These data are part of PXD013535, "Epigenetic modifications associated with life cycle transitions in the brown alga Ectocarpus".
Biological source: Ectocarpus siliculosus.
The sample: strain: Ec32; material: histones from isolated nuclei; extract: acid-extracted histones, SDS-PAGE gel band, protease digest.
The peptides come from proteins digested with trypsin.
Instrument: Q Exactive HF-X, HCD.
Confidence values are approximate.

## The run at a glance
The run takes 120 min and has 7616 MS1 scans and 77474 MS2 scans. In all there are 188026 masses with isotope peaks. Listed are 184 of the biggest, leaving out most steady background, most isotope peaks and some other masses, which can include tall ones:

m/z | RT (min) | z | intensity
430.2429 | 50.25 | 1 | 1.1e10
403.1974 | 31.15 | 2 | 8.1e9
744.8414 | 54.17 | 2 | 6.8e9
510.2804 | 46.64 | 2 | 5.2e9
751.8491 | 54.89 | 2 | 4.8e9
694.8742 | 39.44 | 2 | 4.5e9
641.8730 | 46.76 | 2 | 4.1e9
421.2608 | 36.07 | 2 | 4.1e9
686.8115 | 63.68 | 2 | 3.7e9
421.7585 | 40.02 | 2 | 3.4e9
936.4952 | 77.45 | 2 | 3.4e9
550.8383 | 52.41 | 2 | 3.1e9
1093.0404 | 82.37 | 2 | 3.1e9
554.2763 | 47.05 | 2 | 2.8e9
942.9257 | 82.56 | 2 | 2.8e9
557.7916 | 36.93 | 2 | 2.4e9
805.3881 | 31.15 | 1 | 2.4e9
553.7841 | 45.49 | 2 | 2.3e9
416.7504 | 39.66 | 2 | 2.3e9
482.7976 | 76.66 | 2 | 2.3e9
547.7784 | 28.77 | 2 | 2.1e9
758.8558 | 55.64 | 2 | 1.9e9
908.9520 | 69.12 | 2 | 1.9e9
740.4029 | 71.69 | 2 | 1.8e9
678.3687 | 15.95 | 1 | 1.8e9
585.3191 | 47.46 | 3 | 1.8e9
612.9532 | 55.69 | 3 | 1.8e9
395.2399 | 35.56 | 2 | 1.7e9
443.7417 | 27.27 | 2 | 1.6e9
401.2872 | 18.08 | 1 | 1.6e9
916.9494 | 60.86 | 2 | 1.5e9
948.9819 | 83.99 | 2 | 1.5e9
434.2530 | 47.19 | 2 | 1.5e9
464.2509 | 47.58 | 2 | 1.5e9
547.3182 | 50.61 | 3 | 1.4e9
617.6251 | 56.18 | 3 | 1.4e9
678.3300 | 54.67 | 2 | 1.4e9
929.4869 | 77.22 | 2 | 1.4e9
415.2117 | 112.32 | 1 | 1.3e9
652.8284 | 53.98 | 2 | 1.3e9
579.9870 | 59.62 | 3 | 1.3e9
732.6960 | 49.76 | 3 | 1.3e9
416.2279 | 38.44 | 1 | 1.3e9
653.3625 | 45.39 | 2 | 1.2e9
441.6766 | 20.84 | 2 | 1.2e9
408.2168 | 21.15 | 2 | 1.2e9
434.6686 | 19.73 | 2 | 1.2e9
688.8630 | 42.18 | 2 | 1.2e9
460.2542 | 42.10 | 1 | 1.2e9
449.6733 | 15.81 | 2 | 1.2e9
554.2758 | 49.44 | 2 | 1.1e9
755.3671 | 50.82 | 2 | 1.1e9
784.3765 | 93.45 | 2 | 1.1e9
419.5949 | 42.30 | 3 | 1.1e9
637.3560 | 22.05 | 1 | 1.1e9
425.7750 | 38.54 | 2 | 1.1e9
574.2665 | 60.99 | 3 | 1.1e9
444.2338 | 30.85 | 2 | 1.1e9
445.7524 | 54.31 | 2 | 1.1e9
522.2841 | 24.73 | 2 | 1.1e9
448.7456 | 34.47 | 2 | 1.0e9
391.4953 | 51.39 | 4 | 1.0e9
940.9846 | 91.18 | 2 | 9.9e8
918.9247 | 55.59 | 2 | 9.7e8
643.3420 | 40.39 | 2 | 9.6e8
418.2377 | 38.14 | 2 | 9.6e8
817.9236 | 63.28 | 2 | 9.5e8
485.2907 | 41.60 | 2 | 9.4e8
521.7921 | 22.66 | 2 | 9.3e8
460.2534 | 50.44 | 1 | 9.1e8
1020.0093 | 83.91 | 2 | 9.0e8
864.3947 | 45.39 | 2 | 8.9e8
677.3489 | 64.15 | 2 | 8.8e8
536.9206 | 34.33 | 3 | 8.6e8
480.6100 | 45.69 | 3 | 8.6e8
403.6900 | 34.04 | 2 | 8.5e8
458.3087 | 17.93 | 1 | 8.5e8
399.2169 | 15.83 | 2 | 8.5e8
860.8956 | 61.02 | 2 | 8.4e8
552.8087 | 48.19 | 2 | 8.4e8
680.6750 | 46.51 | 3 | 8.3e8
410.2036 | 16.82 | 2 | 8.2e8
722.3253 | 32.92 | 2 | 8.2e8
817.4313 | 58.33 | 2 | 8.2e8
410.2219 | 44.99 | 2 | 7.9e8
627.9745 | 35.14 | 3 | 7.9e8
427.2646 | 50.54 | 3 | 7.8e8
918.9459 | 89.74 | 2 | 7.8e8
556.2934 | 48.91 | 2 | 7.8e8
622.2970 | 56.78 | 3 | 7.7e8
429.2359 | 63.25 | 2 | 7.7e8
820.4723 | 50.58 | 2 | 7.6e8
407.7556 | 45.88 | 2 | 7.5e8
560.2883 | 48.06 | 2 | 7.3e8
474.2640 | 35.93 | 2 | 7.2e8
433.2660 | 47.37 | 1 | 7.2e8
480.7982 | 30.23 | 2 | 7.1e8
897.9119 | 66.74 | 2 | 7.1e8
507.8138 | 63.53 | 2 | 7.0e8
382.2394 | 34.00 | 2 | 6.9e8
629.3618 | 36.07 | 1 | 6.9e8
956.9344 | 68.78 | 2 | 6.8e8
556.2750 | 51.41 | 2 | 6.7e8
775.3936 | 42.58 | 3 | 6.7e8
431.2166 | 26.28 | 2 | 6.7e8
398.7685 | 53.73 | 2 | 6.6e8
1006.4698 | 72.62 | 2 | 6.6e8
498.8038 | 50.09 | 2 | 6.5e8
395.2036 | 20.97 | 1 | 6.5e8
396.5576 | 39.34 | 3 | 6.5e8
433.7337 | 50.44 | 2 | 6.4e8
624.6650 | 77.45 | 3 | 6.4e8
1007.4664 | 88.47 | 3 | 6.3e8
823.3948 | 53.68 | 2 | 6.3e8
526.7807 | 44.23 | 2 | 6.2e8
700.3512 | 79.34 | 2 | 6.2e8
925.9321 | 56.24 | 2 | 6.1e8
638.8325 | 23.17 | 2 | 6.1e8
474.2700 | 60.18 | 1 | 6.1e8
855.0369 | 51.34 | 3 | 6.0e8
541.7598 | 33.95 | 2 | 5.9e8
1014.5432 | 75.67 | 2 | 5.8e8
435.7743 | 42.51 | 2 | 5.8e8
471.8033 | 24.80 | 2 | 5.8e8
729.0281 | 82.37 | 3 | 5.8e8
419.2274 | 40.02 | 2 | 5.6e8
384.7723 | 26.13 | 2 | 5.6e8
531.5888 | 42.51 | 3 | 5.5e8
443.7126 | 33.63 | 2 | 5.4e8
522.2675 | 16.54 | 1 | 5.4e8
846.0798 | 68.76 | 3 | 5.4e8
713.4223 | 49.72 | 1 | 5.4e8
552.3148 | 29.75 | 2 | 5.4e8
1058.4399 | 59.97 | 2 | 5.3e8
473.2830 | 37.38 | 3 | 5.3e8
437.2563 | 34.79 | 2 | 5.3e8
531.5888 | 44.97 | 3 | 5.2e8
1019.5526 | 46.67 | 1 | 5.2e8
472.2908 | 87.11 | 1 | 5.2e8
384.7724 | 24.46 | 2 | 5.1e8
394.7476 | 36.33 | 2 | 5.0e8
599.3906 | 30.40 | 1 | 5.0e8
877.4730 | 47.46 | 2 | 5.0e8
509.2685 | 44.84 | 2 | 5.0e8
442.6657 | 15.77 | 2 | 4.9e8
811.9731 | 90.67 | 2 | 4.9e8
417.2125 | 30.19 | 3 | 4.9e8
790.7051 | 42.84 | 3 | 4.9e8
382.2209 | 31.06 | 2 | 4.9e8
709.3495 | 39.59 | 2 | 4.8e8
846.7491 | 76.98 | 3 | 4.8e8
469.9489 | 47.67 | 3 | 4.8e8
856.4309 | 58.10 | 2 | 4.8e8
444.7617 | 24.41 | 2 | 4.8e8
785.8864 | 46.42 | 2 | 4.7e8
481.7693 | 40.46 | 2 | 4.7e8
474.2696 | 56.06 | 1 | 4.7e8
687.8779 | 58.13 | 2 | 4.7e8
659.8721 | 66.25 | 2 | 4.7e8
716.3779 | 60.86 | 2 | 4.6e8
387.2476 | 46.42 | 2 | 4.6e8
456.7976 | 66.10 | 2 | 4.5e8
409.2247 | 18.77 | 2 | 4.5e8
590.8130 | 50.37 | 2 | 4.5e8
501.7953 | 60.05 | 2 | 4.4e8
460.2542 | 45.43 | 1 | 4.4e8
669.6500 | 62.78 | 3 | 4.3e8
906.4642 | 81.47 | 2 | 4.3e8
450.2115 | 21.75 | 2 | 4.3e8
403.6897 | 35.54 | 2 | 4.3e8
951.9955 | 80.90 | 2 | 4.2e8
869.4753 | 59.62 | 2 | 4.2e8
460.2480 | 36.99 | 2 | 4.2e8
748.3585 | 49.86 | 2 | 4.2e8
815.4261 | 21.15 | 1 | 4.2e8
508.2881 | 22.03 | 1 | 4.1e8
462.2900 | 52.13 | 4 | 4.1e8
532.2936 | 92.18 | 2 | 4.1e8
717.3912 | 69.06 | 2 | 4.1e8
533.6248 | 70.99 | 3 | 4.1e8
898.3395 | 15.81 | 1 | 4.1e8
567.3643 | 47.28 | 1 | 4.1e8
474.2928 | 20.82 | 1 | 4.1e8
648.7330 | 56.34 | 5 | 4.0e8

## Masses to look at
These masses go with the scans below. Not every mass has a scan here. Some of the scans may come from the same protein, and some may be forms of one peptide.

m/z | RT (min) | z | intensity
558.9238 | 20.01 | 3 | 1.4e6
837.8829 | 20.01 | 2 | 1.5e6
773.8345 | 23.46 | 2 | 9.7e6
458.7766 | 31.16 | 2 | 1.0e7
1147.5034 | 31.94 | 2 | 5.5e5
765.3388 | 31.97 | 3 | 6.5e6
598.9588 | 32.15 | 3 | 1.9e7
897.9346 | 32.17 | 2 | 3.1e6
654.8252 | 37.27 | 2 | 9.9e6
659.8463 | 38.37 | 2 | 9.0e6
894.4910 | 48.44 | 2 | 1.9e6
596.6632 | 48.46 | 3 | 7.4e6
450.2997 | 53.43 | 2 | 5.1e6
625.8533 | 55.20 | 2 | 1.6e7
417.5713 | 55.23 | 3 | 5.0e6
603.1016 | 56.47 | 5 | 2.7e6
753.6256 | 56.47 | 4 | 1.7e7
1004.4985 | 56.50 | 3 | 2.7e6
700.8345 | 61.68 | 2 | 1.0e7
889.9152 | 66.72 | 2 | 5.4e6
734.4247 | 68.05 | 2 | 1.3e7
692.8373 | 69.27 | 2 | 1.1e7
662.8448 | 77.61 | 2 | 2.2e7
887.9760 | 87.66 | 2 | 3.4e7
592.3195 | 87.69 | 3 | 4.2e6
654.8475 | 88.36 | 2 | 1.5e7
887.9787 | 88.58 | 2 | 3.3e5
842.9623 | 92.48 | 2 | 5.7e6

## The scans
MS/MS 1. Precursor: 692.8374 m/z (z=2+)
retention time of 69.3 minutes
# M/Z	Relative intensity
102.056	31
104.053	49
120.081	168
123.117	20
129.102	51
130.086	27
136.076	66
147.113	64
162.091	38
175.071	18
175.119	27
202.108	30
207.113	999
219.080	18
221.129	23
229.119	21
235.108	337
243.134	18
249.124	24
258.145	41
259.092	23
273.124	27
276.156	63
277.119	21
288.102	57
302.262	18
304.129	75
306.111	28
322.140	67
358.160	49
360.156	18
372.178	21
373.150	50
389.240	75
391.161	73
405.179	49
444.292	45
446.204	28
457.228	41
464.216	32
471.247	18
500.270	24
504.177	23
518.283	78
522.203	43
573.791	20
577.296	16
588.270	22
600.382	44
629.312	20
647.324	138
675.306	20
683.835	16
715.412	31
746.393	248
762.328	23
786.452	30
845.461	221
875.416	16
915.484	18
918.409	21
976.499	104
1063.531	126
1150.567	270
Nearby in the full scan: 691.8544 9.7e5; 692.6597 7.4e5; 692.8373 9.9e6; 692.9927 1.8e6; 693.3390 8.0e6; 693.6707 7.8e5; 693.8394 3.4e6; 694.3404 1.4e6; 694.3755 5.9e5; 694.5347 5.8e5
Peak annotations: 147.113: y1, 276.156: y2, 389.240: y3, 518.283: y4, 647.324: y5, 746.393: y6, 845.461: y7, 976.499: y8, 1063.531: y9, 1150.567: y10, 235.108: b2, 322.140: b3, 129.102: y1-H2O, 130.086: y1-NH3, 258.145: y2-H2O, 500.270: y4-H2O, 629.312: y5-H2O, 304.129: b3-H2O, 391.161: b4-H2O, 522.203: b5-H2O, 207.113: a2, 683.835: precursor-H2O 2+, 175.071: internal-SS, 219.080: internal-SM, 229.119: internal-VE, 243.134: internal-EI, 259.092: internal-EE, 288.102: internal-SSM-H2O, 306.111: internal-SSM, 358.160: internal-VEE, 372.178: internal-EEI, 405.179: internal-SSMV, 457.228: internal-VVEE, 471.247: internal-VEEI, 102.056: imm. E, 104.053: imm. M, 120.081: imm. F
Interpretation: SFSSMVVEEIEK - very strong
Source protein: cytochrome-c oxidase (cox2, E6ZES9)

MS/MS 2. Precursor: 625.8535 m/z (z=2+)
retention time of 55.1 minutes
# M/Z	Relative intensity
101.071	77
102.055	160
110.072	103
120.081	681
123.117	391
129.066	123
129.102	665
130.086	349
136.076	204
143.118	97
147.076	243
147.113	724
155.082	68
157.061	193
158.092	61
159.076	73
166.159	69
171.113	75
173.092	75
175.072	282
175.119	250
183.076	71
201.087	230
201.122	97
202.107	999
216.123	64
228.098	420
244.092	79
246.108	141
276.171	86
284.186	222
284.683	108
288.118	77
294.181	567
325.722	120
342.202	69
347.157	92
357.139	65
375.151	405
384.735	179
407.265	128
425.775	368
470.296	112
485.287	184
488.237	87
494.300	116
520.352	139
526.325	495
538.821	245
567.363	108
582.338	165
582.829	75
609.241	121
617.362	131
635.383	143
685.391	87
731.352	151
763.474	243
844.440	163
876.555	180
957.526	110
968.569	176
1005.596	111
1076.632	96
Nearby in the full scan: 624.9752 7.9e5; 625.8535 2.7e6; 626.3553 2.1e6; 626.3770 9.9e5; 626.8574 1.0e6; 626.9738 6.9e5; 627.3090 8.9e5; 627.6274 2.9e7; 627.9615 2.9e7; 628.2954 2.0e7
Peak annotations: 147.113: y1, 294.181: y2, 407.265: y3, 520.352: y4, 763.474: y6, 876.555: y7, 1005.596: y8, 1076.632: y9, 538.821: y9 2+, 582.338: y10 2+, 175.072: b2, 246.108: b3, 375.151: b4, 488.237: b5, 731.352: b7, 844.440: b8, 957.526: b9, 129.102: y1-H2O, 130.086: y1-NH3, 276.171: y2-H2O, 617.362: y5-H2O, 494.300: y8-H2O 2+, 157.061: b2-H2O, 228.098: b3-H2O, 357.139: b4-H2O, 147.076: a2, 347.157: a4, 159.076: internal-SA, 173.092: internal-AE-CO, 183.076: internal-AE-H2O, 201.087: internal-AE, 288.118: internal-SAE, 342.202: internal-DIL, 470.296: internal-IKDI, 102.055: imm. E, 120.081: imm. F
Interpretation: SSAEIKDILFK - very strong
Source protein: cytochrome-c oxidase (cox2, E6ZES9)

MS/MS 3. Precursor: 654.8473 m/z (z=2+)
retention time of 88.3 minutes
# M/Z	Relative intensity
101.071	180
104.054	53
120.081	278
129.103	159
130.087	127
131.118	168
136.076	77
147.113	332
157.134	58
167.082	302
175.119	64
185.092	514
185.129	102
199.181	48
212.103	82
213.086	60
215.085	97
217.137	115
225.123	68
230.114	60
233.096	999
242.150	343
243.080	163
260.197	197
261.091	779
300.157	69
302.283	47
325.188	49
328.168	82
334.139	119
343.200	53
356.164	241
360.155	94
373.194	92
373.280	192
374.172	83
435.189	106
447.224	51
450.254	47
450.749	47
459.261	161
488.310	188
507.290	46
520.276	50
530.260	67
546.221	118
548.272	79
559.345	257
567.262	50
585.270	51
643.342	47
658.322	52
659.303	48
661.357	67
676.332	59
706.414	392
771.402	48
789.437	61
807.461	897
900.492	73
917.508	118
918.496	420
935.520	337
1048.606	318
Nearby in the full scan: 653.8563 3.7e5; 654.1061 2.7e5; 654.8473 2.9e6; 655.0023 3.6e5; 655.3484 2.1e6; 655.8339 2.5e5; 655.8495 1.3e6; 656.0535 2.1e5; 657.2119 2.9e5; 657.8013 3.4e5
Peak annotations: 147.113: y1, 260.197: y2, 373.280: y3, 488.310: y4, 559.345: y5, 706.414: y6, 807.461: y7, 935.520: y8, 1048.606: y9, 261.091: b2, 374.172: b3, 129.103: y1-H2O, 130.087: y1-NH3, 917.508: y8-H2O, 918.496: y8-NH3, 459.261: y8-H2O 2+, 243.080: b2-H2O, 356.164: b3-H2O, 585.270: b5-H2O, 233.096: a2, 212.103: internal-QT-H2O, 230.114: internal-QT, 242.150: internal-LQ, 300.157: internal-ADL, 325.188: internal-LQT-H2O, 334.139: internal-FAD, 343.200: internal-LQT, 373.194: internal-MLQ, 435.189: internal-TFAD, 447.224: internal-FADL, 101.071: imm. Q, 104.054: imm. M, 120.081: imm. F
Interpretation: EMLQTFADLLK - very strong
Source protein: cytochrome-c oxidase (cox2, E6ZES9)

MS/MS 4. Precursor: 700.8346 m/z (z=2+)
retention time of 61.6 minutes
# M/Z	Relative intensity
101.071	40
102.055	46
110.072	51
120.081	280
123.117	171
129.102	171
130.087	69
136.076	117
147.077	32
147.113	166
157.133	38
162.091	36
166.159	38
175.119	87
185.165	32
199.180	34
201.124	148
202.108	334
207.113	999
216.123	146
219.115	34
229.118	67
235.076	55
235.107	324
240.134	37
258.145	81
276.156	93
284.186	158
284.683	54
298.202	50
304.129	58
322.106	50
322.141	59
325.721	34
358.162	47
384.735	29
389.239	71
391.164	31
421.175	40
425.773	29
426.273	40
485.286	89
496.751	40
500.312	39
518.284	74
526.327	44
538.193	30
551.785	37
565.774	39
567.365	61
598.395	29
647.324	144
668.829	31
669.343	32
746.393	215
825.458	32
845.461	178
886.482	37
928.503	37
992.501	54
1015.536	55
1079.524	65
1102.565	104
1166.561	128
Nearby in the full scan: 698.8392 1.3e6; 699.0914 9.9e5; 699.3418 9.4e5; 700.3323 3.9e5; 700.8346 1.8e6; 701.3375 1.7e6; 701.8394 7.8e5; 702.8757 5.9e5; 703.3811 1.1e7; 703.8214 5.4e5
Against scan 1, the neutral mass is about 15.99 Da heavier. Recurring here: scan 1's b3, y1, y2, y3, y4, y5, y6 and y7. Moved by the same mass: that scan's y8 to 992.501, y9 to 1079.524, y10 to 1166.561.
Peak annotations: 147.113: y1, 276.156: y2, 389.239: y3, 518.284: y4, 647.324: y5, 746.393: y6, 845.461: y7, 992.501: y8, 496.751: y8 2+, 1079.524: y9, 1166.561: y10, 235.107: b2, 322.141: b3, 129.102: y1-H2O, 130.087: y1-NH3, 258.145: y2-H2O, 928.503: y8-CH4SO, 1015.536: y9-CH4SO, 1102.565: y10-CH4SO, 304.129: b3-H2O, 391.164: b4-H2O, 538.193: b5-H2O, 207.113: a2, 201.124: internal-VE-CO, 229.118: internal-VE, 235.076: internal-SM(+15.99), 322.106: internal-SSM(+15.99), 358.162: internal-VEE, 421.175: internal-SSM(+15.99)V, 102.055: imm. E, 120.081: imm. F
Interpretation: SFSSM(+15.99)VVEEIEK - very strong
Source protein: cytochrome-c oxidase (cox2, E6ZES9)

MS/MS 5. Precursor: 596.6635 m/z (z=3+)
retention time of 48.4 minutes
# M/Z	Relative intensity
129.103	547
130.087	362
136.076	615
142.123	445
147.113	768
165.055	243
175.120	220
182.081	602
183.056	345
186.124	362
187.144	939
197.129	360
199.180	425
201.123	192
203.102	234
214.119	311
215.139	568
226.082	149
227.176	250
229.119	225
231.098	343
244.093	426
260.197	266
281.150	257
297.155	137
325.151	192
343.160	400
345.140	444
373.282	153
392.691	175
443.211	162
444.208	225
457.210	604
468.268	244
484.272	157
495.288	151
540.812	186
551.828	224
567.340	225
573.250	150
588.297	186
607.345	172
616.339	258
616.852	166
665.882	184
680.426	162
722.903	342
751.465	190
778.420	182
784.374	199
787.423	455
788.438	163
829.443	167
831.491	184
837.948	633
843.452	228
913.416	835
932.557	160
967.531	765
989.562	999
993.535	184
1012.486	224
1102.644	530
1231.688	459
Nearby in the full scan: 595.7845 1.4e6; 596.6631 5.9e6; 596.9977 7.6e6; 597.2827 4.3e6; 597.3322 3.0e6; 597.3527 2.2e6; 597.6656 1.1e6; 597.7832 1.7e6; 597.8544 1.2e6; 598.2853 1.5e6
Peak annotations: 147.113: y1, 260.197: y2, 373.282: y3, 187.144: y3 2+, 831.491: y7, 989.562: y9, 495.288: y9 2+, 1102.644: y10, 551.828: y10 2+, 1231.688: y11, 665.882: y12 2+, 722.903: y13 2+, 787.423: y14 2+, 837.948: y15 2+, 215.139: b2, 129.103: y1-H2O, 130.087: y1-NH3, 607.345: y11-H2O 2+, 778.420: y14-H2O 2+, 829.443: y15-NH3 2+, 197.129: b2-H2O, 325.151: internal-ENV-H2O, 343.160: internal-ENV, 345.140: internal-TEN, 444.208: internal-TENV
Interpretation: ITENVELGTTNKDLIK - very strong
Source protein: cytochrome-c oxidase (cox2, E6ZES9)

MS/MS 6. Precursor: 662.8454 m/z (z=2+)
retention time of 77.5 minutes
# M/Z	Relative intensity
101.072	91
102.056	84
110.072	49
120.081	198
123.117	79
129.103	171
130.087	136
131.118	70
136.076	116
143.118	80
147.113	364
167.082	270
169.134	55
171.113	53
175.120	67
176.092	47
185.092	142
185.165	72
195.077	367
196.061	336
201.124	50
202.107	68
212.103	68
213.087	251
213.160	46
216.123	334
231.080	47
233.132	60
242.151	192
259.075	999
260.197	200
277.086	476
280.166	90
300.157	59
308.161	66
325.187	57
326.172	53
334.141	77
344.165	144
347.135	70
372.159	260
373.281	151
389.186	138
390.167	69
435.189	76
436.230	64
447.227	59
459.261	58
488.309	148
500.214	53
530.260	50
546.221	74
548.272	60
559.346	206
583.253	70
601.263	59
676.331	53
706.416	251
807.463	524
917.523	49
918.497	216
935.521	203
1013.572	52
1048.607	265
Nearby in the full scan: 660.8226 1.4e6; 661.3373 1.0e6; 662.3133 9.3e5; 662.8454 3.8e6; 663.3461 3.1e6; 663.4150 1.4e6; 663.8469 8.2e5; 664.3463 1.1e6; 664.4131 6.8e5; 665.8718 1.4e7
Against scan 3, the neutral mass is about 16.00 Da heavier. The peaks in common include that scan's y2, y3, y4, y5, y6, y7, y8 and y9. Shifted by that mass: that scan's b2 to 277.086, b3 to 390.167.
Peak annotations: 147.113: y1, 260.197: y2, 373.281: y3, 488.309: y4, 559.346: y5, 706.416: y6, 807.463: y7, 935.521: y8, 1048.607: y9, 277.086: b2, 390.167: b3, 129.103: y1-H2O, 130.087: y1-NH3, 918.497: y8-NH3, 459.261: y8-H2O 2+, 213.087: b2-CH4SO, 259.075: b2-H2O, 326.172: b3-CH4SO, 372.159: b3-H2O, 500.214: b4-H2O, 601.263: b5-H2O, 102.056: a1, 242.151: internal-LQ, 300.157: internal-ADL, 334.141: internal-FAD, 389.186: internal-M(+15.99)LQ, 435.189: internal-TFAD, 447.227: internal-FADL, 101.072: imm. Q, 120.081: imm. F
Interpretation: EM(+15.99)LQTFADLLK - very strong
Source protein: cytochrome-c oxidase (cox2, E6ZES9)

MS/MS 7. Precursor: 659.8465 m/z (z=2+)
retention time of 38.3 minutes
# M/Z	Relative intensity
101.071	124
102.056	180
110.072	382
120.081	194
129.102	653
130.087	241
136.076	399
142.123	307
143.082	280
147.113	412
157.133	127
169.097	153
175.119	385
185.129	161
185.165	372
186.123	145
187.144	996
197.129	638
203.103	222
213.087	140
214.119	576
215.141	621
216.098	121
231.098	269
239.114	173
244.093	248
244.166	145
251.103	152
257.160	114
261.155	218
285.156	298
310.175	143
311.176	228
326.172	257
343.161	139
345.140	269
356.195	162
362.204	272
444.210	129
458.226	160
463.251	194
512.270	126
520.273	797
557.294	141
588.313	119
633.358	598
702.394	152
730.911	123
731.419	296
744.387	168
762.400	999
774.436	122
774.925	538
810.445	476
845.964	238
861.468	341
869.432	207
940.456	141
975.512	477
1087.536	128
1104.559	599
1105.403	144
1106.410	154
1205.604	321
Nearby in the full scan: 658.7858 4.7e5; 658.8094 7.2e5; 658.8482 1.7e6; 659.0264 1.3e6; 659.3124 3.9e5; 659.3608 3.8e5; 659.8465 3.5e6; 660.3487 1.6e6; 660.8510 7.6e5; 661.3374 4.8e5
Compared with scan 5, this peptide measures about 469.29 Da lighter. Shared peaks include that scan's b2 and y1. Moved by the same mass: that scan's y7 to 362.204 (y3 here), y9 to 520.273 (y5 here), y10 to 633.358 (y6 here), y11 to 762.400 (y7 here).
Peak annotations: 147.113: y1, 261.155: y2, 362.204: y3, 463.251: y4, 520.273: y5, 633.358: y6, 762.400: y7, 861.468: y8, 975.512: y9, 1104.559: y10, 1205.604: y11, 215.141: b2, 458.226: b4, 557.294: b5, 129.102: y1-H2O, 130.087: y1-NH3, 744.387: y7-H2O, 1087.536: y10-NH3, 197.129: b2-H2O, 326.172: b3-H2O, 940.456: b9-NH3, 187.144: a2, 186.123: internal-NV-CO, 203.103: internal-TT, 213.087: internal-TE-H2O, 214.119: internal-NV, 216.098: internal-TN, 231.098: internal-TE, 244.093: internal-EN, 343.161: internal-ENV, 345.140: internal-TEN, 444.210: internal-TENV, 102.056: imm. E
Interpretation: ITENVELGTTNK - very strong
Source protein: cytochrome-c oxidase (cox2, E6ZES9)

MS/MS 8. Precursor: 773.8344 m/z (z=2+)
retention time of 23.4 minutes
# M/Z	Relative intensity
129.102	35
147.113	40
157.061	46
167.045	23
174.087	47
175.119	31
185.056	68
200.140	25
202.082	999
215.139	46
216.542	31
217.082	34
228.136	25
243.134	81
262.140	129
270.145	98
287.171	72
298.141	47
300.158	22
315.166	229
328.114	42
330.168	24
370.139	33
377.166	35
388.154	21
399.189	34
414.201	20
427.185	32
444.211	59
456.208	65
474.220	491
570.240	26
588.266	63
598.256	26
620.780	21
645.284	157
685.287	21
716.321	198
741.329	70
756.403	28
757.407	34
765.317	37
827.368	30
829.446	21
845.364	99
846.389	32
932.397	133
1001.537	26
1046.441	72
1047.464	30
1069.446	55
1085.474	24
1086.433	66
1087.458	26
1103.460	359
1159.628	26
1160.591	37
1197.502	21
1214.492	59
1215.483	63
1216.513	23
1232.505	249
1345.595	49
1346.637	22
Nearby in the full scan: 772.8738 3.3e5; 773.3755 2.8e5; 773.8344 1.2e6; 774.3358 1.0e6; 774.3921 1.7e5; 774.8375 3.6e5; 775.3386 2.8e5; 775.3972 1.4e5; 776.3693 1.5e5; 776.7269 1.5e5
Peak annotations: 147.113: y1, 262.140: y2, 377.166: y3, 474.220: y4, 588.266: y5, 645.284: y6, 716.321: y7, 845.364: y8, 932.397: y9, 1046.441: y10, 1103.460: y11, 1232.505: y12, 1345.595: y13, 202.082: b2, 315.166: b3, 444.211: b4, 129.102: y1-H2O, 456.208: y4-H2O, 1086.433: y11-NH3, 1214.492: y12-H2O, 1215.483: y12-NH3, 185.056: b2-NH3, 298.141: b3-NH3, 427.185: b4-NH3, 174.087: a2, 287.171: a3, 765.317: precursor-NH3 2+, 200.140: internal-NI-CO, 215.139: internal-IE-CO, 217.082: internal-SE, 228.136: internal-NI, 243.134: internal-IE, 300.158: internal-IEG, 328.114: internal-PDD, 414.201: internal-NIEG
Interpretation: SNIEGNSEAGNPDDK - very strong
Source protein: cytochrome-c oxidase (cox2, E6ZES9)

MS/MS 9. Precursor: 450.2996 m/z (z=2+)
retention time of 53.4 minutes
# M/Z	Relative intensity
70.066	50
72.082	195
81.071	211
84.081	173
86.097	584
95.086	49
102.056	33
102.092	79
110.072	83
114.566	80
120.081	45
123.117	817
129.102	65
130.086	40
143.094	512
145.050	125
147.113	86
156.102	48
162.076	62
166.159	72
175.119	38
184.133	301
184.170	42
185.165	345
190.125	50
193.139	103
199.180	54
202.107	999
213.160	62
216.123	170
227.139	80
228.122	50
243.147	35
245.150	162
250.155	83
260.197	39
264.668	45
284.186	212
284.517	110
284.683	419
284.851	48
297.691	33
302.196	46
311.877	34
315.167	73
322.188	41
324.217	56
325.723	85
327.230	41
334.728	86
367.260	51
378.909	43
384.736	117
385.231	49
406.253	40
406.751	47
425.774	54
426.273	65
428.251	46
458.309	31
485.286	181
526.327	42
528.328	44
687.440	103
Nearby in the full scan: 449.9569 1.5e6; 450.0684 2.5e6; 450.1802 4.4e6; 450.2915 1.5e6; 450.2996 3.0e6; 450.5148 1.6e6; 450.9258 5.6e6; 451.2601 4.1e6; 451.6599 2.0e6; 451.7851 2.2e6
Peak annotations: none made
Interpretation: not identified

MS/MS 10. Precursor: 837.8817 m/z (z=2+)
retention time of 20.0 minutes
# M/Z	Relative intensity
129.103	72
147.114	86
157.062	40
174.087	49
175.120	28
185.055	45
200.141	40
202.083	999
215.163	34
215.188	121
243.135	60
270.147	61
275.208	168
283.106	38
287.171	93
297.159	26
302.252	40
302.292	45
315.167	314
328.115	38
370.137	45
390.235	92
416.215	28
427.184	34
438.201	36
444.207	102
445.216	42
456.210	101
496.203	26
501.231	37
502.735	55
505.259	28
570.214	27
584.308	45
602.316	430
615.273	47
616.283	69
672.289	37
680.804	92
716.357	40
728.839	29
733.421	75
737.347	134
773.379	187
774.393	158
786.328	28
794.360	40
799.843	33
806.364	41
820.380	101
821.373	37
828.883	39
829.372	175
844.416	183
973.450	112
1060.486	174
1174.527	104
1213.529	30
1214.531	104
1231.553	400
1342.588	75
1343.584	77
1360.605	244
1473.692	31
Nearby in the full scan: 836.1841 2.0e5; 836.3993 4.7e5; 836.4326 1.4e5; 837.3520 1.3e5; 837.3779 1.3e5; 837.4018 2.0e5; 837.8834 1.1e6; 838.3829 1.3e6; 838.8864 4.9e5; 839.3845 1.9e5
Against scan 8, the neutral mass is about 128.09 Da heavier. Shared peaks include that scan's b2, b3, b4 and y1. Moved by the same mass: scan 8's y2 to 390.235 (y3 here), y3 to 505.259 (y4 here), y4 to 602.316 (y5 here), y5 to 716.357 (y6 here), y6 to 773.379 (y7 here).
Peak annotations: 147.114: y1, 275.208: y2, 390.235: y3, 505.259: y4, 602.316: y5, 716.357: y6, 773.379: y7, 844.416: y8, 973.450: y9, 1060.486: y10, 1174.527: y11, 1231.553: y12, 616.283: y12 2+, 1360.605: y13, 680.804: y13 2+, 1473.692: y14, 737.347: y14 2+, 794.360: y15 2+, 202.083: b2, 315.167: b3, 444.207: b4, 501.231: b5, 615.273: b6, 129.103: y1-H2O, 584.308: y5-H2O, 1213.529: y12-H2O, 1214.531: y12-NH3, 1342.588: y13-H2O, 1343.584: y13-NH3, 672.289: y13-NH3 2+, 728.839: y14-NH3 2+, 185.055: b2-NH3, 297.159: b3-H2O, 427.184: b4-NH3, 174.087: a2, 287.171: a3, 416.215: a4, 828.883: precursor-H2O 2+, 829.372: precursor-NH3 2+, 243.135: internal-IE, 328.115: internal-PDD, 456.210: internal-PDDK
Interpretation: SNIEGNSEAGNPDDKK - very strong
Source protein: cytochrome-c oxidase (cox2, E6ZES9)

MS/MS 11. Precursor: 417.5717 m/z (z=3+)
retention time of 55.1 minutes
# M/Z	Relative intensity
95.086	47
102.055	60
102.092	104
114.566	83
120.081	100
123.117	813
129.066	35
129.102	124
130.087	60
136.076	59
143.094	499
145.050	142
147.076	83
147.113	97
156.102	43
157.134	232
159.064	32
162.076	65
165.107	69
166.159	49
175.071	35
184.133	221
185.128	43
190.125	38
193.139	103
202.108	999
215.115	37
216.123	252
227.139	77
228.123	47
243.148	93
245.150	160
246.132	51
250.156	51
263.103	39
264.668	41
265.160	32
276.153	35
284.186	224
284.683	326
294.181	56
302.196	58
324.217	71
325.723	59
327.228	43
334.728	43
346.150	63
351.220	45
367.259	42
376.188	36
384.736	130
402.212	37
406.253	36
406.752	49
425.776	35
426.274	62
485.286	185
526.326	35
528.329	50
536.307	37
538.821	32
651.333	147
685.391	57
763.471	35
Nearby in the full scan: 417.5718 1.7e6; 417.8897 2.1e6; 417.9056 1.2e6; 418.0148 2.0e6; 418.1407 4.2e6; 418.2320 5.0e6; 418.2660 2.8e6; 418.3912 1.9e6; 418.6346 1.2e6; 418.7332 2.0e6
Same neutral mass as scan 2, at another charge and at about the same time. Recurring here: scan 2's b2, y1, y2, y6 and y9 2+.
Peak annotations: 147.113: y1, 294.181: y2, 763.471: y6, 538.821: y9 2+, 175.071: b2, 129.102: y1-H2O, 130.087: y1-NH3, 147.076: a2, 102.055: imm. E, 120.081: imm. F
Interpretation: SSAEIKDILFK - strong
Source protein: cytochrome-c oxidase (cox2, E6ZES9)

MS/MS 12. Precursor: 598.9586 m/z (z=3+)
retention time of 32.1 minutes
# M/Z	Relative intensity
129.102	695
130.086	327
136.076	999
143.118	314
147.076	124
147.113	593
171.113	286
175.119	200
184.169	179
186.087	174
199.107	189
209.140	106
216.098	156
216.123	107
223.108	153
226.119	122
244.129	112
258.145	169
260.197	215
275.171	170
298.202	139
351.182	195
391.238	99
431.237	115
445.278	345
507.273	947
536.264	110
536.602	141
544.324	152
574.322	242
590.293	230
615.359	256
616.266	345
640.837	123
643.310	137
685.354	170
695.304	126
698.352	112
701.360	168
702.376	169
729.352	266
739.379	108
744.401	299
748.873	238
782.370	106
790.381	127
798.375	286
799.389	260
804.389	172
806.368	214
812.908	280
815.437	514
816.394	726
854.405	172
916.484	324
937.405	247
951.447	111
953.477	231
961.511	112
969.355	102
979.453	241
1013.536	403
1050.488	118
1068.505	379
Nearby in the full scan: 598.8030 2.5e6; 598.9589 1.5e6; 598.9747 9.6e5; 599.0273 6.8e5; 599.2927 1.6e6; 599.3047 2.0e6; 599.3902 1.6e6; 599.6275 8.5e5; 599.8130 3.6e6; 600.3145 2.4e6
Peak annotations: 147.113: y1, 275.171: y2, 445.278: y4, 574.322: y5, 702.376: y6, 590.293: y10 2+, 790.381: y13 2+, 854.405: y14 2+, 216.098: b2, 616.266: b5, 729.352: b6, 816.394: b7, 979.453: b8, 129.102: y1-H2O, 130.086: y1-NH3, 258.145: y2-NH3, 685.354: y6-NH3, 799.389: y7-NH3, 798.375: b7-H2O, 695.304: b12-H2O 2+, 701.360: a6, 951.447: a8, 136.076: imm. Y
Interpretation: SQDREISYNQEGLQK - very strong
Source protein: cytochrome-c oxidase (cox2, E6ZES9)
Probable co-eluting peptide: KDVDNAYMIK (2+, m/z 598.80): 244.129: b2, 260.197: y2, 391.238: y3, 739.379: y6, 806.368: b7, 937.405: b8, 953.477: y8, 1050.488: b9, 1068.505: y9

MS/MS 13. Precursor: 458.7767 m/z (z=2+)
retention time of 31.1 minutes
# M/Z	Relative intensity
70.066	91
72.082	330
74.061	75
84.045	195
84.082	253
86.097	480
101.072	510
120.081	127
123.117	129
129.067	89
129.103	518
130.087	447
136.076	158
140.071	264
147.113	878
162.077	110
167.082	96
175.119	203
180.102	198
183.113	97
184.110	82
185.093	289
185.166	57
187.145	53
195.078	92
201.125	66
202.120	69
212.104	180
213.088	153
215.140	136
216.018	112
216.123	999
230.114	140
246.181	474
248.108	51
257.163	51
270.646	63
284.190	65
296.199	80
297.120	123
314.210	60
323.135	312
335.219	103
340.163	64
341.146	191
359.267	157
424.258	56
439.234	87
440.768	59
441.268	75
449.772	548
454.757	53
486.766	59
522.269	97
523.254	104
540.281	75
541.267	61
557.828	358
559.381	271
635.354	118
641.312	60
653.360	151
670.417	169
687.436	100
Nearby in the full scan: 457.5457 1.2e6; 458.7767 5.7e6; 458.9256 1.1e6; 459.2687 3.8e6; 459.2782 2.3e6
Peak annotations: 147.113: y1, 246.181: y2, 359.267: y3, 559.381: y5, 687.436: y6, 230.114: b2, 129.103: y1-H2O, 130.087: y1-NH3, 670.417: y6-NH3, 335.219: y6-H2O 2+, 212.104: b2-H2O, 213.088: b2-NH3, 340.163: b3-H2O, 341.146: b3-NH3, 439.234: b4-H2O, 540.281: b5-H2O, 541.267: b5-NH3, 653.360: b6-H2O, 101.072: a1, 202.120: a2, 449.772: precursor-H2O 2+, 183.113: internal-VT-H2O, 187.145: internal-TL-CO, 201.125: internal-VT, 215.140: internal-TL, 296.199: internal-VTL-H2O, 314.210: internal-VTL, 72.082: imm. V, 74.061: imm. T, 84.045: imm. Q-NH3, 84.082: imm. K-NH3, 86.097: imm. L/I
Interpretation: QTQVTLVK - very strong
Source protein: cytochrome-c oxidase (cox2, E6ZES9)

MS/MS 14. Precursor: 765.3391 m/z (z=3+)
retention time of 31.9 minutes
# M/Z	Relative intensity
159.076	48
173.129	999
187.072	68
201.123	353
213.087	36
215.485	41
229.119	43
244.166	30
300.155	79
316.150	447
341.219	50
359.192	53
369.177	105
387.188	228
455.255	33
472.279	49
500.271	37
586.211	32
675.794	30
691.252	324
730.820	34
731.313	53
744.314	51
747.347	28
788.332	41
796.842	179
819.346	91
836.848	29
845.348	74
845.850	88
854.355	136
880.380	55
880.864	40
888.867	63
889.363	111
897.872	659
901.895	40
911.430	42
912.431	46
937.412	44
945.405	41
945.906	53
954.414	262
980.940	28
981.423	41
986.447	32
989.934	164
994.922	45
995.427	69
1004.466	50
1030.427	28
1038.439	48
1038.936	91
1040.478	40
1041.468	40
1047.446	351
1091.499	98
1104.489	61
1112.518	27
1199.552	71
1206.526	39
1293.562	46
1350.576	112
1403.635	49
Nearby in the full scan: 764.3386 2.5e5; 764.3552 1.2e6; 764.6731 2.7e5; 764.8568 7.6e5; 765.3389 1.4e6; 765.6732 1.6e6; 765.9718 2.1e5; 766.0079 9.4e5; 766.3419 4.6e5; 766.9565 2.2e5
Peak annotations: 691.252: y7, 819.346: y8, 1004.466: y10, 1091.499: y11, 1206.526: y12, 1293.562: y13, 1350.576: y14, 675.794: y14 2+, 796.842: y16 2+, 854.355: y17 2+, 897.872: y18 2+, 954.414: y19 2+, 989.934: y20 2+, 1047.446: y21 2+, 201.123: b2, 316.150: b3, 387.188: b4, 500.271: b5, 986.447: y10-H2O, 730.820: y15-H2O 2+, 731.313: y15-NH3 2+, 788.332: y16-NH3 2+, 845.348: y17-H2O 2+, 845.850: y17-NH3 2+, 888.867: y18-H2O 2+, 889.363: y18-NH3 2+, 945.405: y19-H2O 2+, 945.906: y19-NH3 2+, 981.423: y20-NH3 2+, 1038.439: y21-H2O 2+, 1038.936: y21-NH3 2+, 369.177: b4-H2O, 173.129: a2, 359.192: a4, 472.279: a5, 159.076: internal-DA-CO, 187.072: internal-DA, 229.119: internal-LD, 300.155: internal-LDA, 586.211: internal-PGSDND
Interpretation: SLDALSDNQGSDSGKKPGSDNDS - very strong
Source protein: cytochrome-c oxidase (cox2, E6ZES9)

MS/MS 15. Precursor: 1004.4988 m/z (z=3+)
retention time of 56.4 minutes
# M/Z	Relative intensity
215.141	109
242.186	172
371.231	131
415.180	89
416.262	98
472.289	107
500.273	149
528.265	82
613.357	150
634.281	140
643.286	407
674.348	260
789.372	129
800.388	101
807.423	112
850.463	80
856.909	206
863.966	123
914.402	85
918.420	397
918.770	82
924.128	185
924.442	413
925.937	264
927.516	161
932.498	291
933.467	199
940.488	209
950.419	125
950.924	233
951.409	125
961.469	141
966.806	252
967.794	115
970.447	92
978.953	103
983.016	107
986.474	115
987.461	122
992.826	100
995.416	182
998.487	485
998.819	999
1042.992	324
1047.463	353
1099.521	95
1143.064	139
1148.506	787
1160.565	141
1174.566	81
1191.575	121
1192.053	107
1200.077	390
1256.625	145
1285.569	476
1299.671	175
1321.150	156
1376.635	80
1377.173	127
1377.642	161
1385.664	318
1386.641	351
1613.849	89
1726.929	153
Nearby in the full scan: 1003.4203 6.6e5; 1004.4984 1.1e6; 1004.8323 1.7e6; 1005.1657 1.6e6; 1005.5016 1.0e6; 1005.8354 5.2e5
Peak annotations: 416.262: y3, 674.348: y5, 789.372: y6, 918.420: y7, 1047.463: y8, 1148.506: y9, 1285.569: y10, 643.286: y10 2+, 856.909: y14 2+, 978.953: y16 2+, 1042.992: y17 2+, 1099.521: y18 2+, 1143.064: y19 2+, 1200.077: y20 2+, 1256.625: y21 2+, 1321.150: y22 2+, 1385.664: y23 2+, 966.806: y24 3+, 242.186: b2, 371.231: b3, 500.273: b4, 613.357: b5, 927.516: b8, 1299.671: b11, 1613.849: b14, 807.423: b14 2+, 1726.929: b15, 863.966: b15 2+, 932.498: b16 2+, 983.016: b17 2+, 634.281: y10-H2O 2+, 970.447: y16-NH3 2+, 1191.575: y20-NH3 2+, 1376.635: y23-H2O 2+, 1160.565: b20-H2O 2+, 998.487: precursor-H2O 3+, 998.819: precursor-NH3 3+
Interpretation: IKEEINSIKEDLSNIHTEEDEEIQR - very strong
Source protein: cytochrome-c oxidase (cox2, E6ZES9)

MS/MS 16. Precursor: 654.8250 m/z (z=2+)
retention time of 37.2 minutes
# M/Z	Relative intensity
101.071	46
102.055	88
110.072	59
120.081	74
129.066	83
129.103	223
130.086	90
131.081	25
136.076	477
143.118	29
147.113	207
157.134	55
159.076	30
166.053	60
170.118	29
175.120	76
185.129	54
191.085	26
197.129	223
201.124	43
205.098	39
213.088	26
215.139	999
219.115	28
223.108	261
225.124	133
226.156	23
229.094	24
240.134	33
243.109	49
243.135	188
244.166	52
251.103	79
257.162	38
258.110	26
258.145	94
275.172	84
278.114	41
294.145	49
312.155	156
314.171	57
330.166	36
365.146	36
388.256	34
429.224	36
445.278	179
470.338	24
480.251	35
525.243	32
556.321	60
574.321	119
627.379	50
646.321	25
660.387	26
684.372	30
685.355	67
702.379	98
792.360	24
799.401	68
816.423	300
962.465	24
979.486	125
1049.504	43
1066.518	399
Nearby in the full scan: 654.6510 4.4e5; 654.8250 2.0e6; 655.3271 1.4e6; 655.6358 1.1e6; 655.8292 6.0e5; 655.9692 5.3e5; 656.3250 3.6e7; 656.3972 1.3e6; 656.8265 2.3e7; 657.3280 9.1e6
Relative to scan 12, the neutral mass is about 486.22 Da lighter. The peaks in common include that scan's y1, y2, y4, y5 and y6. Moved by the same mass: that scan's b6 to 243.135 (b2 here), b7 to 330.166 (b3 here).
Peak annotations: 147.113: y1, 275.172: y2, 388.256: y3, 445.278: y4, 574.321: y5, 702.379: y6, 816.423: y7, 979.486: y8, 1066.518: y9, 243.135: b2, 330.166: b3, 129.103: y1-H2O, 130.086: y1-NH3, 257.162: y2-H2O, 258.145: y2-NH3, 684.372: y6-H2O, 685.355: y6-NH3, 799.401: y7-NH3, 962.465: y8-NH3, 225.124: b2-H2O, 312.155: b3-H2O, 102.055: a1, 215.139: a2, 201.124: internal-IS, 223.108: internal-SY-CO, 243.109: internal-NQ, 251.103: internal-SY, 258.110: internal-QE, 278.114: internal-YN, 365.146: internal-SYN, 101.071: imm. Q, 136.076: imm. Y
Interpretation: EISYNQEGLQK - very strong
Source protein: cytochrome-c oxidase (cox2, E6ZES9)

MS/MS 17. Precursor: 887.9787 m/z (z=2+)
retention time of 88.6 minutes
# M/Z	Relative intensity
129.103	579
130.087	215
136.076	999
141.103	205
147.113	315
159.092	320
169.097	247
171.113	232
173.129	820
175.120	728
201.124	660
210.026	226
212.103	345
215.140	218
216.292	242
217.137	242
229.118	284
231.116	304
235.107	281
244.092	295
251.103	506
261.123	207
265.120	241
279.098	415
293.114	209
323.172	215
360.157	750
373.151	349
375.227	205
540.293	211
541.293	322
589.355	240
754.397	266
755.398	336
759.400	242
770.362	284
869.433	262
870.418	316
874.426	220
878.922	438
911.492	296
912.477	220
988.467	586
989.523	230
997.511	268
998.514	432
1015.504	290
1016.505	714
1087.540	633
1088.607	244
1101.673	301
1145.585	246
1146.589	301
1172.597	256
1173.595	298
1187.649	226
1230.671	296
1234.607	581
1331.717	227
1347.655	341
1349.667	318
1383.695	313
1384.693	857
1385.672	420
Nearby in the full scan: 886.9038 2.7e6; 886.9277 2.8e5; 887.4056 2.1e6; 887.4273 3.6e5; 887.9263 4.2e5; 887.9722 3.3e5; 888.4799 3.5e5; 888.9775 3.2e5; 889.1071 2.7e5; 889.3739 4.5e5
Peak annotations: 147.113: y1, 375.227: y3, 589.355: y5, 1101.673: y10, 1230.671: y11, 1331.717: y12, 201.124: b2, 129.103: y1-H2O, 130.087: y1-NH3, 1383.695: b13-NH3, 173.129: a2
Interpretation: TVDQTEANTLLTLLDK - strong
Source protein: cytochrome-c oxidase (cox2, E6ZES9)

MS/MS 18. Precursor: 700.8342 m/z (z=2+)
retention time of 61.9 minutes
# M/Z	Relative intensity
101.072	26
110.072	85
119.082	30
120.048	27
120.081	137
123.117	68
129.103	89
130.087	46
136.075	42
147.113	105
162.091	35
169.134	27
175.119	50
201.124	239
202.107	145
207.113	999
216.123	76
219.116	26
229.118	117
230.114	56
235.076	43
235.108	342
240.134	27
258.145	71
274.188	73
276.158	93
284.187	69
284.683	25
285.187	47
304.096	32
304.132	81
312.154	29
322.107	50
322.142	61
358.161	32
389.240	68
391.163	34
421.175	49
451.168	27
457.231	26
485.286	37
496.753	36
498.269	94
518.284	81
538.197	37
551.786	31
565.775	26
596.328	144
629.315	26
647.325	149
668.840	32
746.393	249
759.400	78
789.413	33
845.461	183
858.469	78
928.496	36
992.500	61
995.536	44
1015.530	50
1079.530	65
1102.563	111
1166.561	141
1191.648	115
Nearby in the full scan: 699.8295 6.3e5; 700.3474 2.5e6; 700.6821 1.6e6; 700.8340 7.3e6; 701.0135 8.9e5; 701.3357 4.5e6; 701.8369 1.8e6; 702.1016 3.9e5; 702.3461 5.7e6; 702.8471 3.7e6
Same precursor as scan 4 and at about the same time. Recurring here: that scan's y4, y5, y6, y7, y8, y8 2+, y9 and y10.
Peak annotations: 147.113: y1, 276.158: y2, 389.240: y3, 518.284: y4, 647.325: y5, 746.393: y6, 845.461: y7, 992.500: y8, 496.753: y8 2+, 1079.530: y9, 1166.561: y10, 235.108: b2, 322.142: b3, 129.103: y1-H2O, 130.087: y1-NH3, 258.145: y2-H2O, 629.315: y5-H2O, 928.496: y8-CH4SO, 1015.530: y9-CH4SO, 1102.563: y10-CH4SO, 304.132: b3-H2O, 391.163: b4-H2O, 538.197: b5-H2O, 207.113: a2, 668.840: precursor-CH4SO 2+, 201.124: internal-VE-CO, 229.118: internal-VE, 235.076: internal-SM(+15.99), 304.096: internal-SSM(+15.99)-H2O, 322.107: internal-SSM(+15.99), 358.161: internal-VEE, 421.175: internal-SSM(+15.99)V, 457.231: internal-VVEE, 120.081: imm. F
Interpretation: SFSSM(+15.99)VVEEIEK - very strong
Source protein: cytochrome-c oxidase (cox2, E6ZES9)

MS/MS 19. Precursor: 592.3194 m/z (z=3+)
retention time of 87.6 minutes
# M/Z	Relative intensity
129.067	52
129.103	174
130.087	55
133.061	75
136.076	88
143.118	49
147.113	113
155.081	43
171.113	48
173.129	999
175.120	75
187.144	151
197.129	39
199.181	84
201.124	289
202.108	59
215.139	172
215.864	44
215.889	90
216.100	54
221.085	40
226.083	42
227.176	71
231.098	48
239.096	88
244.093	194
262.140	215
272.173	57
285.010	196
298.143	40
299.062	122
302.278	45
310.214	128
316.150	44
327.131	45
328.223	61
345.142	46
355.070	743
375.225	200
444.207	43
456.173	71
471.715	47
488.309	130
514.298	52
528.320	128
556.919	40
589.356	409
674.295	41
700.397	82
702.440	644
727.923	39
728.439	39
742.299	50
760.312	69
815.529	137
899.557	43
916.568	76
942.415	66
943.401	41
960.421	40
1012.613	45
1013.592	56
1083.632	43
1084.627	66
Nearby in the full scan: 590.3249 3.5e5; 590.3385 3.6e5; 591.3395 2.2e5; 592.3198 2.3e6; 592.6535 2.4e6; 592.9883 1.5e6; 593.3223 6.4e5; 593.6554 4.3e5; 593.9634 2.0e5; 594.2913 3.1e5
Same neutral mass as scan 17, in a different charge state. Shared peaks include scan 17's b2, y1, y3 and y5.
Peak annotations: 147.113: y1, 262.140: y2, 375.225: y3, 488.309: y4, 589.356: y5, 702.440: y6, 815.529: y7, 916.568: y8, 201.124: b2, 316.150: b3, 444.207: b4, 674.295: b6, 960.421: b9, 129.103: y1-H2O, 130.087: y1-NH3, 899.557: y8-NH3, 1012.613: y9-H2O, 1013.592: y9-NH3, 1083.632: y10-H2O, 1084.627: y10-NH3, 298.143: b3-H2O, 942.415: b9-H2O, 943.401: b9-NH3, 173.129: a2, 187.144: internal-TL-CO, 197.129: internal-TL-H2O, 199.181: internal-LL-CO, 215.139: internal-TL, 216.100: internal-NT, 227.176: internal-LL, 231.098: internal-TE, 244.093: internal-DQ, 310.214: internal-TLL-H2O, 327.131: internal-DQT-H2O, 328.223: internal-TLL, 345.142: internal-DQT
Interpretation: TVDQTEANTLLTLLDK - very strong
Source protein: cytochrome-c oxidase (cox2, E6ZES9)

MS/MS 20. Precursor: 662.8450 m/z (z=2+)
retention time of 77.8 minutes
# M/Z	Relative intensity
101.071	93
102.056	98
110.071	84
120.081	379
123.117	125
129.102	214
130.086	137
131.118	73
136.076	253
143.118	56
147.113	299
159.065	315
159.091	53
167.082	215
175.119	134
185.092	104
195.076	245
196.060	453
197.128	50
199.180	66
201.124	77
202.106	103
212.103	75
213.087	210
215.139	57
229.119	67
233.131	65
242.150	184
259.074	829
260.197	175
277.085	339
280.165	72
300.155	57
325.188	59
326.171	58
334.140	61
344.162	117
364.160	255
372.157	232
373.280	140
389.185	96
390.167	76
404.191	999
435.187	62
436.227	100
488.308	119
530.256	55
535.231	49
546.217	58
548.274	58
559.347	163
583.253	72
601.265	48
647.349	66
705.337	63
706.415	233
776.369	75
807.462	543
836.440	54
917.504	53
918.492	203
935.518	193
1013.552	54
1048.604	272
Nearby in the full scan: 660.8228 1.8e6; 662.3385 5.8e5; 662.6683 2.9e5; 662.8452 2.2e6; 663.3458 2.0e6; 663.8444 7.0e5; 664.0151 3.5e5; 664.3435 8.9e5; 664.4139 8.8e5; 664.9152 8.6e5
Same precursor as scan 6 and at about the same time. The peaks in common include scan 6's y2, y3, y4, y5, y6, y7, y8 and y9.
Peak annotations: 147.113: y1, 260.197: y2, 373.280: y3, 488.308: y4, 559.347: y5, 706.415: y6, 807.462: y7, 935.518: y8, 1048.604: y9, 277.085: b2, 390.167: b3, 129.102: y1-H2O, 130.086: y1-NH3, 917.504: y8-H2O, 918.492: y8-NH3, 213.087: b2-CH4SO, 259.074: b2-H2O, 326.171: b3-CH4SO, 372.157: b3-H2O, 601.265: b5-H2O, 102.056: a1, 201.124: internal-DL-CO, 229.119: internal-DL, 242.150: internal-LQ, 300.155: internal-ADL, 334.140: internal-FAD, 389.185: internal-M(+15.99)LQ, 435.187: internal-TFAD, 101.071: imm. Q, 120.081: imm. F
Interpretation: EM(+15.99)LQTFADLLK - very strong
Source protein: cytochrome-c oxidase (cox2, E6ZES9)

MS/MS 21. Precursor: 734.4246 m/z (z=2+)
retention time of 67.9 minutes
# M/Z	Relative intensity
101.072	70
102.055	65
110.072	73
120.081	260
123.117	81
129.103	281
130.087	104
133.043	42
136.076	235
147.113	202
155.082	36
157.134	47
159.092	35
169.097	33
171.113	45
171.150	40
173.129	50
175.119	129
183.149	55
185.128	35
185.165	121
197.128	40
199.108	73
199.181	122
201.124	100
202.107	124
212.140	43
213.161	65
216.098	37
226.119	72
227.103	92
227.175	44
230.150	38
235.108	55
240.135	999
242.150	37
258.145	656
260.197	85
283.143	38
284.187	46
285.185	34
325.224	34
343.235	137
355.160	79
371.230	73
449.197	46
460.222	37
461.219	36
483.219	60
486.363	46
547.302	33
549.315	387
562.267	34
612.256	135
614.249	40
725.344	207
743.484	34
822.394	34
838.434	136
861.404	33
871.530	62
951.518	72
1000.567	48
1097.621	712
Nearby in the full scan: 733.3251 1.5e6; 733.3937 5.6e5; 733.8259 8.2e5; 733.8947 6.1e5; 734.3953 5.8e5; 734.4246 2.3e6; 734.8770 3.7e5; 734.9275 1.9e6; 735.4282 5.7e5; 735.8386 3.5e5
Peak annotations: 147.113: y1, 260.197: y2, 486.363: y4, 871.530: y7, 1000.567: y8, 1097.621: y9, 549.315: y9 2+, 258.145: b3, 371.230: b4, 129.103: y1-H2O, 130.087: y1-NH3, 240.135: b3-H2O, 230.150: a3, 343.235: a4, 173.129: internal-SL-CO, 199.108: internal-PE-CO, 199.181: internal-LI-CO, 201.124: internal-SL, 227.103: internal-PE, 227.175: internal-LI, 355.160: internal-PEQ, 483.219: internal-PEQQ, 725.344: internal-PEQQEL, 101.072: imm. Q, 102.055: imm. E
Interpretation: GSLIPEQQELIIK - very strong
Source protein: cytochrome-c oxidase (cox2, E6ZES9)

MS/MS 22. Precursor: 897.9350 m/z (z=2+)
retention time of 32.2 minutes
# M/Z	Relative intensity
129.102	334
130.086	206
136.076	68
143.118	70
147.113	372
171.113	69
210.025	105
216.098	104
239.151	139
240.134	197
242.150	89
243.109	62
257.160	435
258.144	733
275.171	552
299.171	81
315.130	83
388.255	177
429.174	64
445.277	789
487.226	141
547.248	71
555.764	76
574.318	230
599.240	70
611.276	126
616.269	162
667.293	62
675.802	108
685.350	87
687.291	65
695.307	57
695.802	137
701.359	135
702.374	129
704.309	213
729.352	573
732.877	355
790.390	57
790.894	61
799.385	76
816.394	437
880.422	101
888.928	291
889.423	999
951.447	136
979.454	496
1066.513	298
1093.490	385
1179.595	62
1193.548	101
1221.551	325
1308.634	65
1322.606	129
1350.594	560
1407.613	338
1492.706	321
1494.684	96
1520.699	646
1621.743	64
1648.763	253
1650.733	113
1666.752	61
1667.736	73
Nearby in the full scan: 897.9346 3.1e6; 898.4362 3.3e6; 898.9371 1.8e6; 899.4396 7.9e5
Same neutral mass as scan 12, at another charge and at about the same time. Recurring here: scan 12's b7, b8, y1, y2, y4, y5, y6 and y13 2+.
Peak annotations: 147.113: y1, 275.171: y2, 388.255: y3, 445.277: y4, 574.318: y5, 702.374: y6, 1066.513: y9, 1179.595: y10, 1308.634: y11, 732.877: y12 2+, 790.390: y13 2+, 216.098: b2, 487.226: b4, 616.269: b5, 729.352: b6, 816.394: b7, 979.454: b8, 1093.490: b9, 547.248: b9 2+, 1221.551: b10, 611.276: b10 2+, 1350.594: b11, 675.802: b11 2+, 1407.613: b12, 704.309: b12 2+, 1520.699: b13, 1648.763: b14, 129.102: y1-H2O, 130.086: y1-NH3, 257.160: y2-H2O, 258.144: y2-NH3, 685.350: y6-NH3, 799.385: y7-NH3, 599.240: b5-NH3, 667.293: b11-NH3 2+, 695.307: b12-H2O 2+, 695.802: b12-NH3 2+, 701.359: a6, 951.447: a8, 1193.548: a10, 1492.706: a13, 888.928: precursor-H2O 2+, 889.423: precursor-NH3 2+, 143.118: internal-GL-CO, 171.113: internal-GL, 242.150: internal-LQ, 243.109: internal-NQ, 299.171: internal-GLQ, 315.130: internal-QEG, 429.174: internal-NQEG, 136.076: imm. Y, 790.894: y13 2+ isotope
Interpretation: SQDREISYNQEGLQK - very strong
Source protein: cytochrome-c oxidase (cox2, E6ZES9)

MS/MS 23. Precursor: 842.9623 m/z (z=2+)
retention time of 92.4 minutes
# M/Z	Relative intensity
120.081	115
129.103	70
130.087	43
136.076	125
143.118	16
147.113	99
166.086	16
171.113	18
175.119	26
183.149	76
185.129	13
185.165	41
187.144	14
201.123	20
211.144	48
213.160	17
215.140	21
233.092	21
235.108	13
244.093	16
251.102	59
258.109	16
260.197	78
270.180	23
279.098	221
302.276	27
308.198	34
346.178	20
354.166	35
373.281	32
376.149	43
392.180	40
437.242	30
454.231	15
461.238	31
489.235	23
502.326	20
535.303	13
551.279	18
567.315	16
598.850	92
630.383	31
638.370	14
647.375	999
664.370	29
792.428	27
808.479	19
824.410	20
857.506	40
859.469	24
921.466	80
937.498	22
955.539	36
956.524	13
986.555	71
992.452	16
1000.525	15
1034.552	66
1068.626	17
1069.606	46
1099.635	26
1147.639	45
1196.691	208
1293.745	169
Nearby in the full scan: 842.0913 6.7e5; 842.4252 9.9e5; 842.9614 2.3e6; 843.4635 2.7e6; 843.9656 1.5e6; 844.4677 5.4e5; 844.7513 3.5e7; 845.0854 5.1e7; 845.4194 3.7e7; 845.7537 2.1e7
Peak annotations: 147.113: y1, 260.197: y2, 373.281: y3, 502.326: y4, 630.383: y5, 857.506: y7, 986.555: y8, 1099.635: y9, 1196.691: y10, 598.850: y10 2+, 1293.745: y11, 647.375: y11 2+, 279.098: b2, 392.180: b3, 489.235: b4, 129.103: y1-H2O, 130.087: y1-NH3, 638.370: y11-H2O 2+, 251.102: a2, 461.238: a4, 183.149: internal-LP-CO, 211.144: internal-LP, 244.093: internal-EN, 258.109: internal-QE, 308.198: internal-LPP, 437.242: internal-PPIE, 454.231: internal-PIEN, 551.279: internal-PPIEN, 567.315: internal-PIENI, 664.370: internal-PPIENI, 136.076: imm. Y
Interpretation: YDLPPIENIQEILK - very strong
Source protein: cytochrome-c oxidase (cox2, E6ZES9)

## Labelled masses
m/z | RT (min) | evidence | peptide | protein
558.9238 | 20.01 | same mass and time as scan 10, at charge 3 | SNIEGNSEAGNPDDKK | cox2
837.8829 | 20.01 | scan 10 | SNIEGNSEAGNPDDKK | cox2
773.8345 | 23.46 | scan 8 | SNIEGNSEAGNPDDK | cox2
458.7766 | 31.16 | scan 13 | QTQVTLVK | cox2
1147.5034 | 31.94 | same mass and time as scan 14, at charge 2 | SLDALSDNQGSDSGKKPGSDNDS | cox2
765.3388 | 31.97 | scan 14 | SLDALSDNQGSDSGKKPGSDNDS | cox2
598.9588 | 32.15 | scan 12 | SQDREISYNQEGLQK | cox2
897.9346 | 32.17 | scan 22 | SQDREISYNQEGLQK | cox2
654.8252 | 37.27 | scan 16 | EISYNQEGLQK | cox2
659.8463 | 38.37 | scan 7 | ITENVELGTTNK | cox2
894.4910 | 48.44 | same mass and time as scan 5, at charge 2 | ITENVELGTTNKDLIK | cox2
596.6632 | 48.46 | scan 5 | ITENVELGTTNKDLIK | cox2
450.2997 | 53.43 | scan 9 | unknown | -
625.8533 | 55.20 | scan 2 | SSAEIKDILFK | cox2
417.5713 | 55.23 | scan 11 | SSAEIKDILFK | cox2
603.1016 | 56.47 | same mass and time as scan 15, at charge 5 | IKEEINSIKEDLSNIHTEEDEEIQR | cox2
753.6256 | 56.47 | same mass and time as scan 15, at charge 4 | IKEEINSIKEDLSNIHTEEDEEIQR | cox2
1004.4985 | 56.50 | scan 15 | IKEEINSIKEDLSNIHTEEDEEIQR | cox2
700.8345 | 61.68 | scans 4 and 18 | SFSSM(+15.99)VVEEIEK | cox2
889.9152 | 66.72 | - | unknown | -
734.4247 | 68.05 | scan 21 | GSLIPEQQELIIK | cox2
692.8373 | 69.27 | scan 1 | SFSSMVVEEIEK | cox2
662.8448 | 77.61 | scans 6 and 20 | EM(+15.99)LQTFADLLK | cox2
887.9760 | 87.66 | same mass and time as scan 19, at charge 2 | TVDQTEANTLLTLLDK | cox2
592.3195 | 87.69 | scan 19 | TVDQTEANTLLTLLDK | cox2
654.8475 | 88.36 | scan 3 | EMLQTFADLLK | cox2
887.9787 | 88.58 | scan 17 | TVDQTEANTLLTLLDK | cox2
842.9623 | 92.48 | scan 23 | YDLPPIENIQEILK | cox2

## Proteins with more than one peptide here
- Scans 1, 2, 3, 4, 5, 6, 7, 8, 10, 11, 12, 13, 14, 15, 16, 17, 18, 19, 20, 21, 22 and 23: 15 peptides of cytochrome-c oxidase (cox2, E6ZES9). These scans cover residues 165-178, 197-204, 271-283, 294-332, 1044-1059, 1063-1127 and 1131-1155 of its 1279 residues.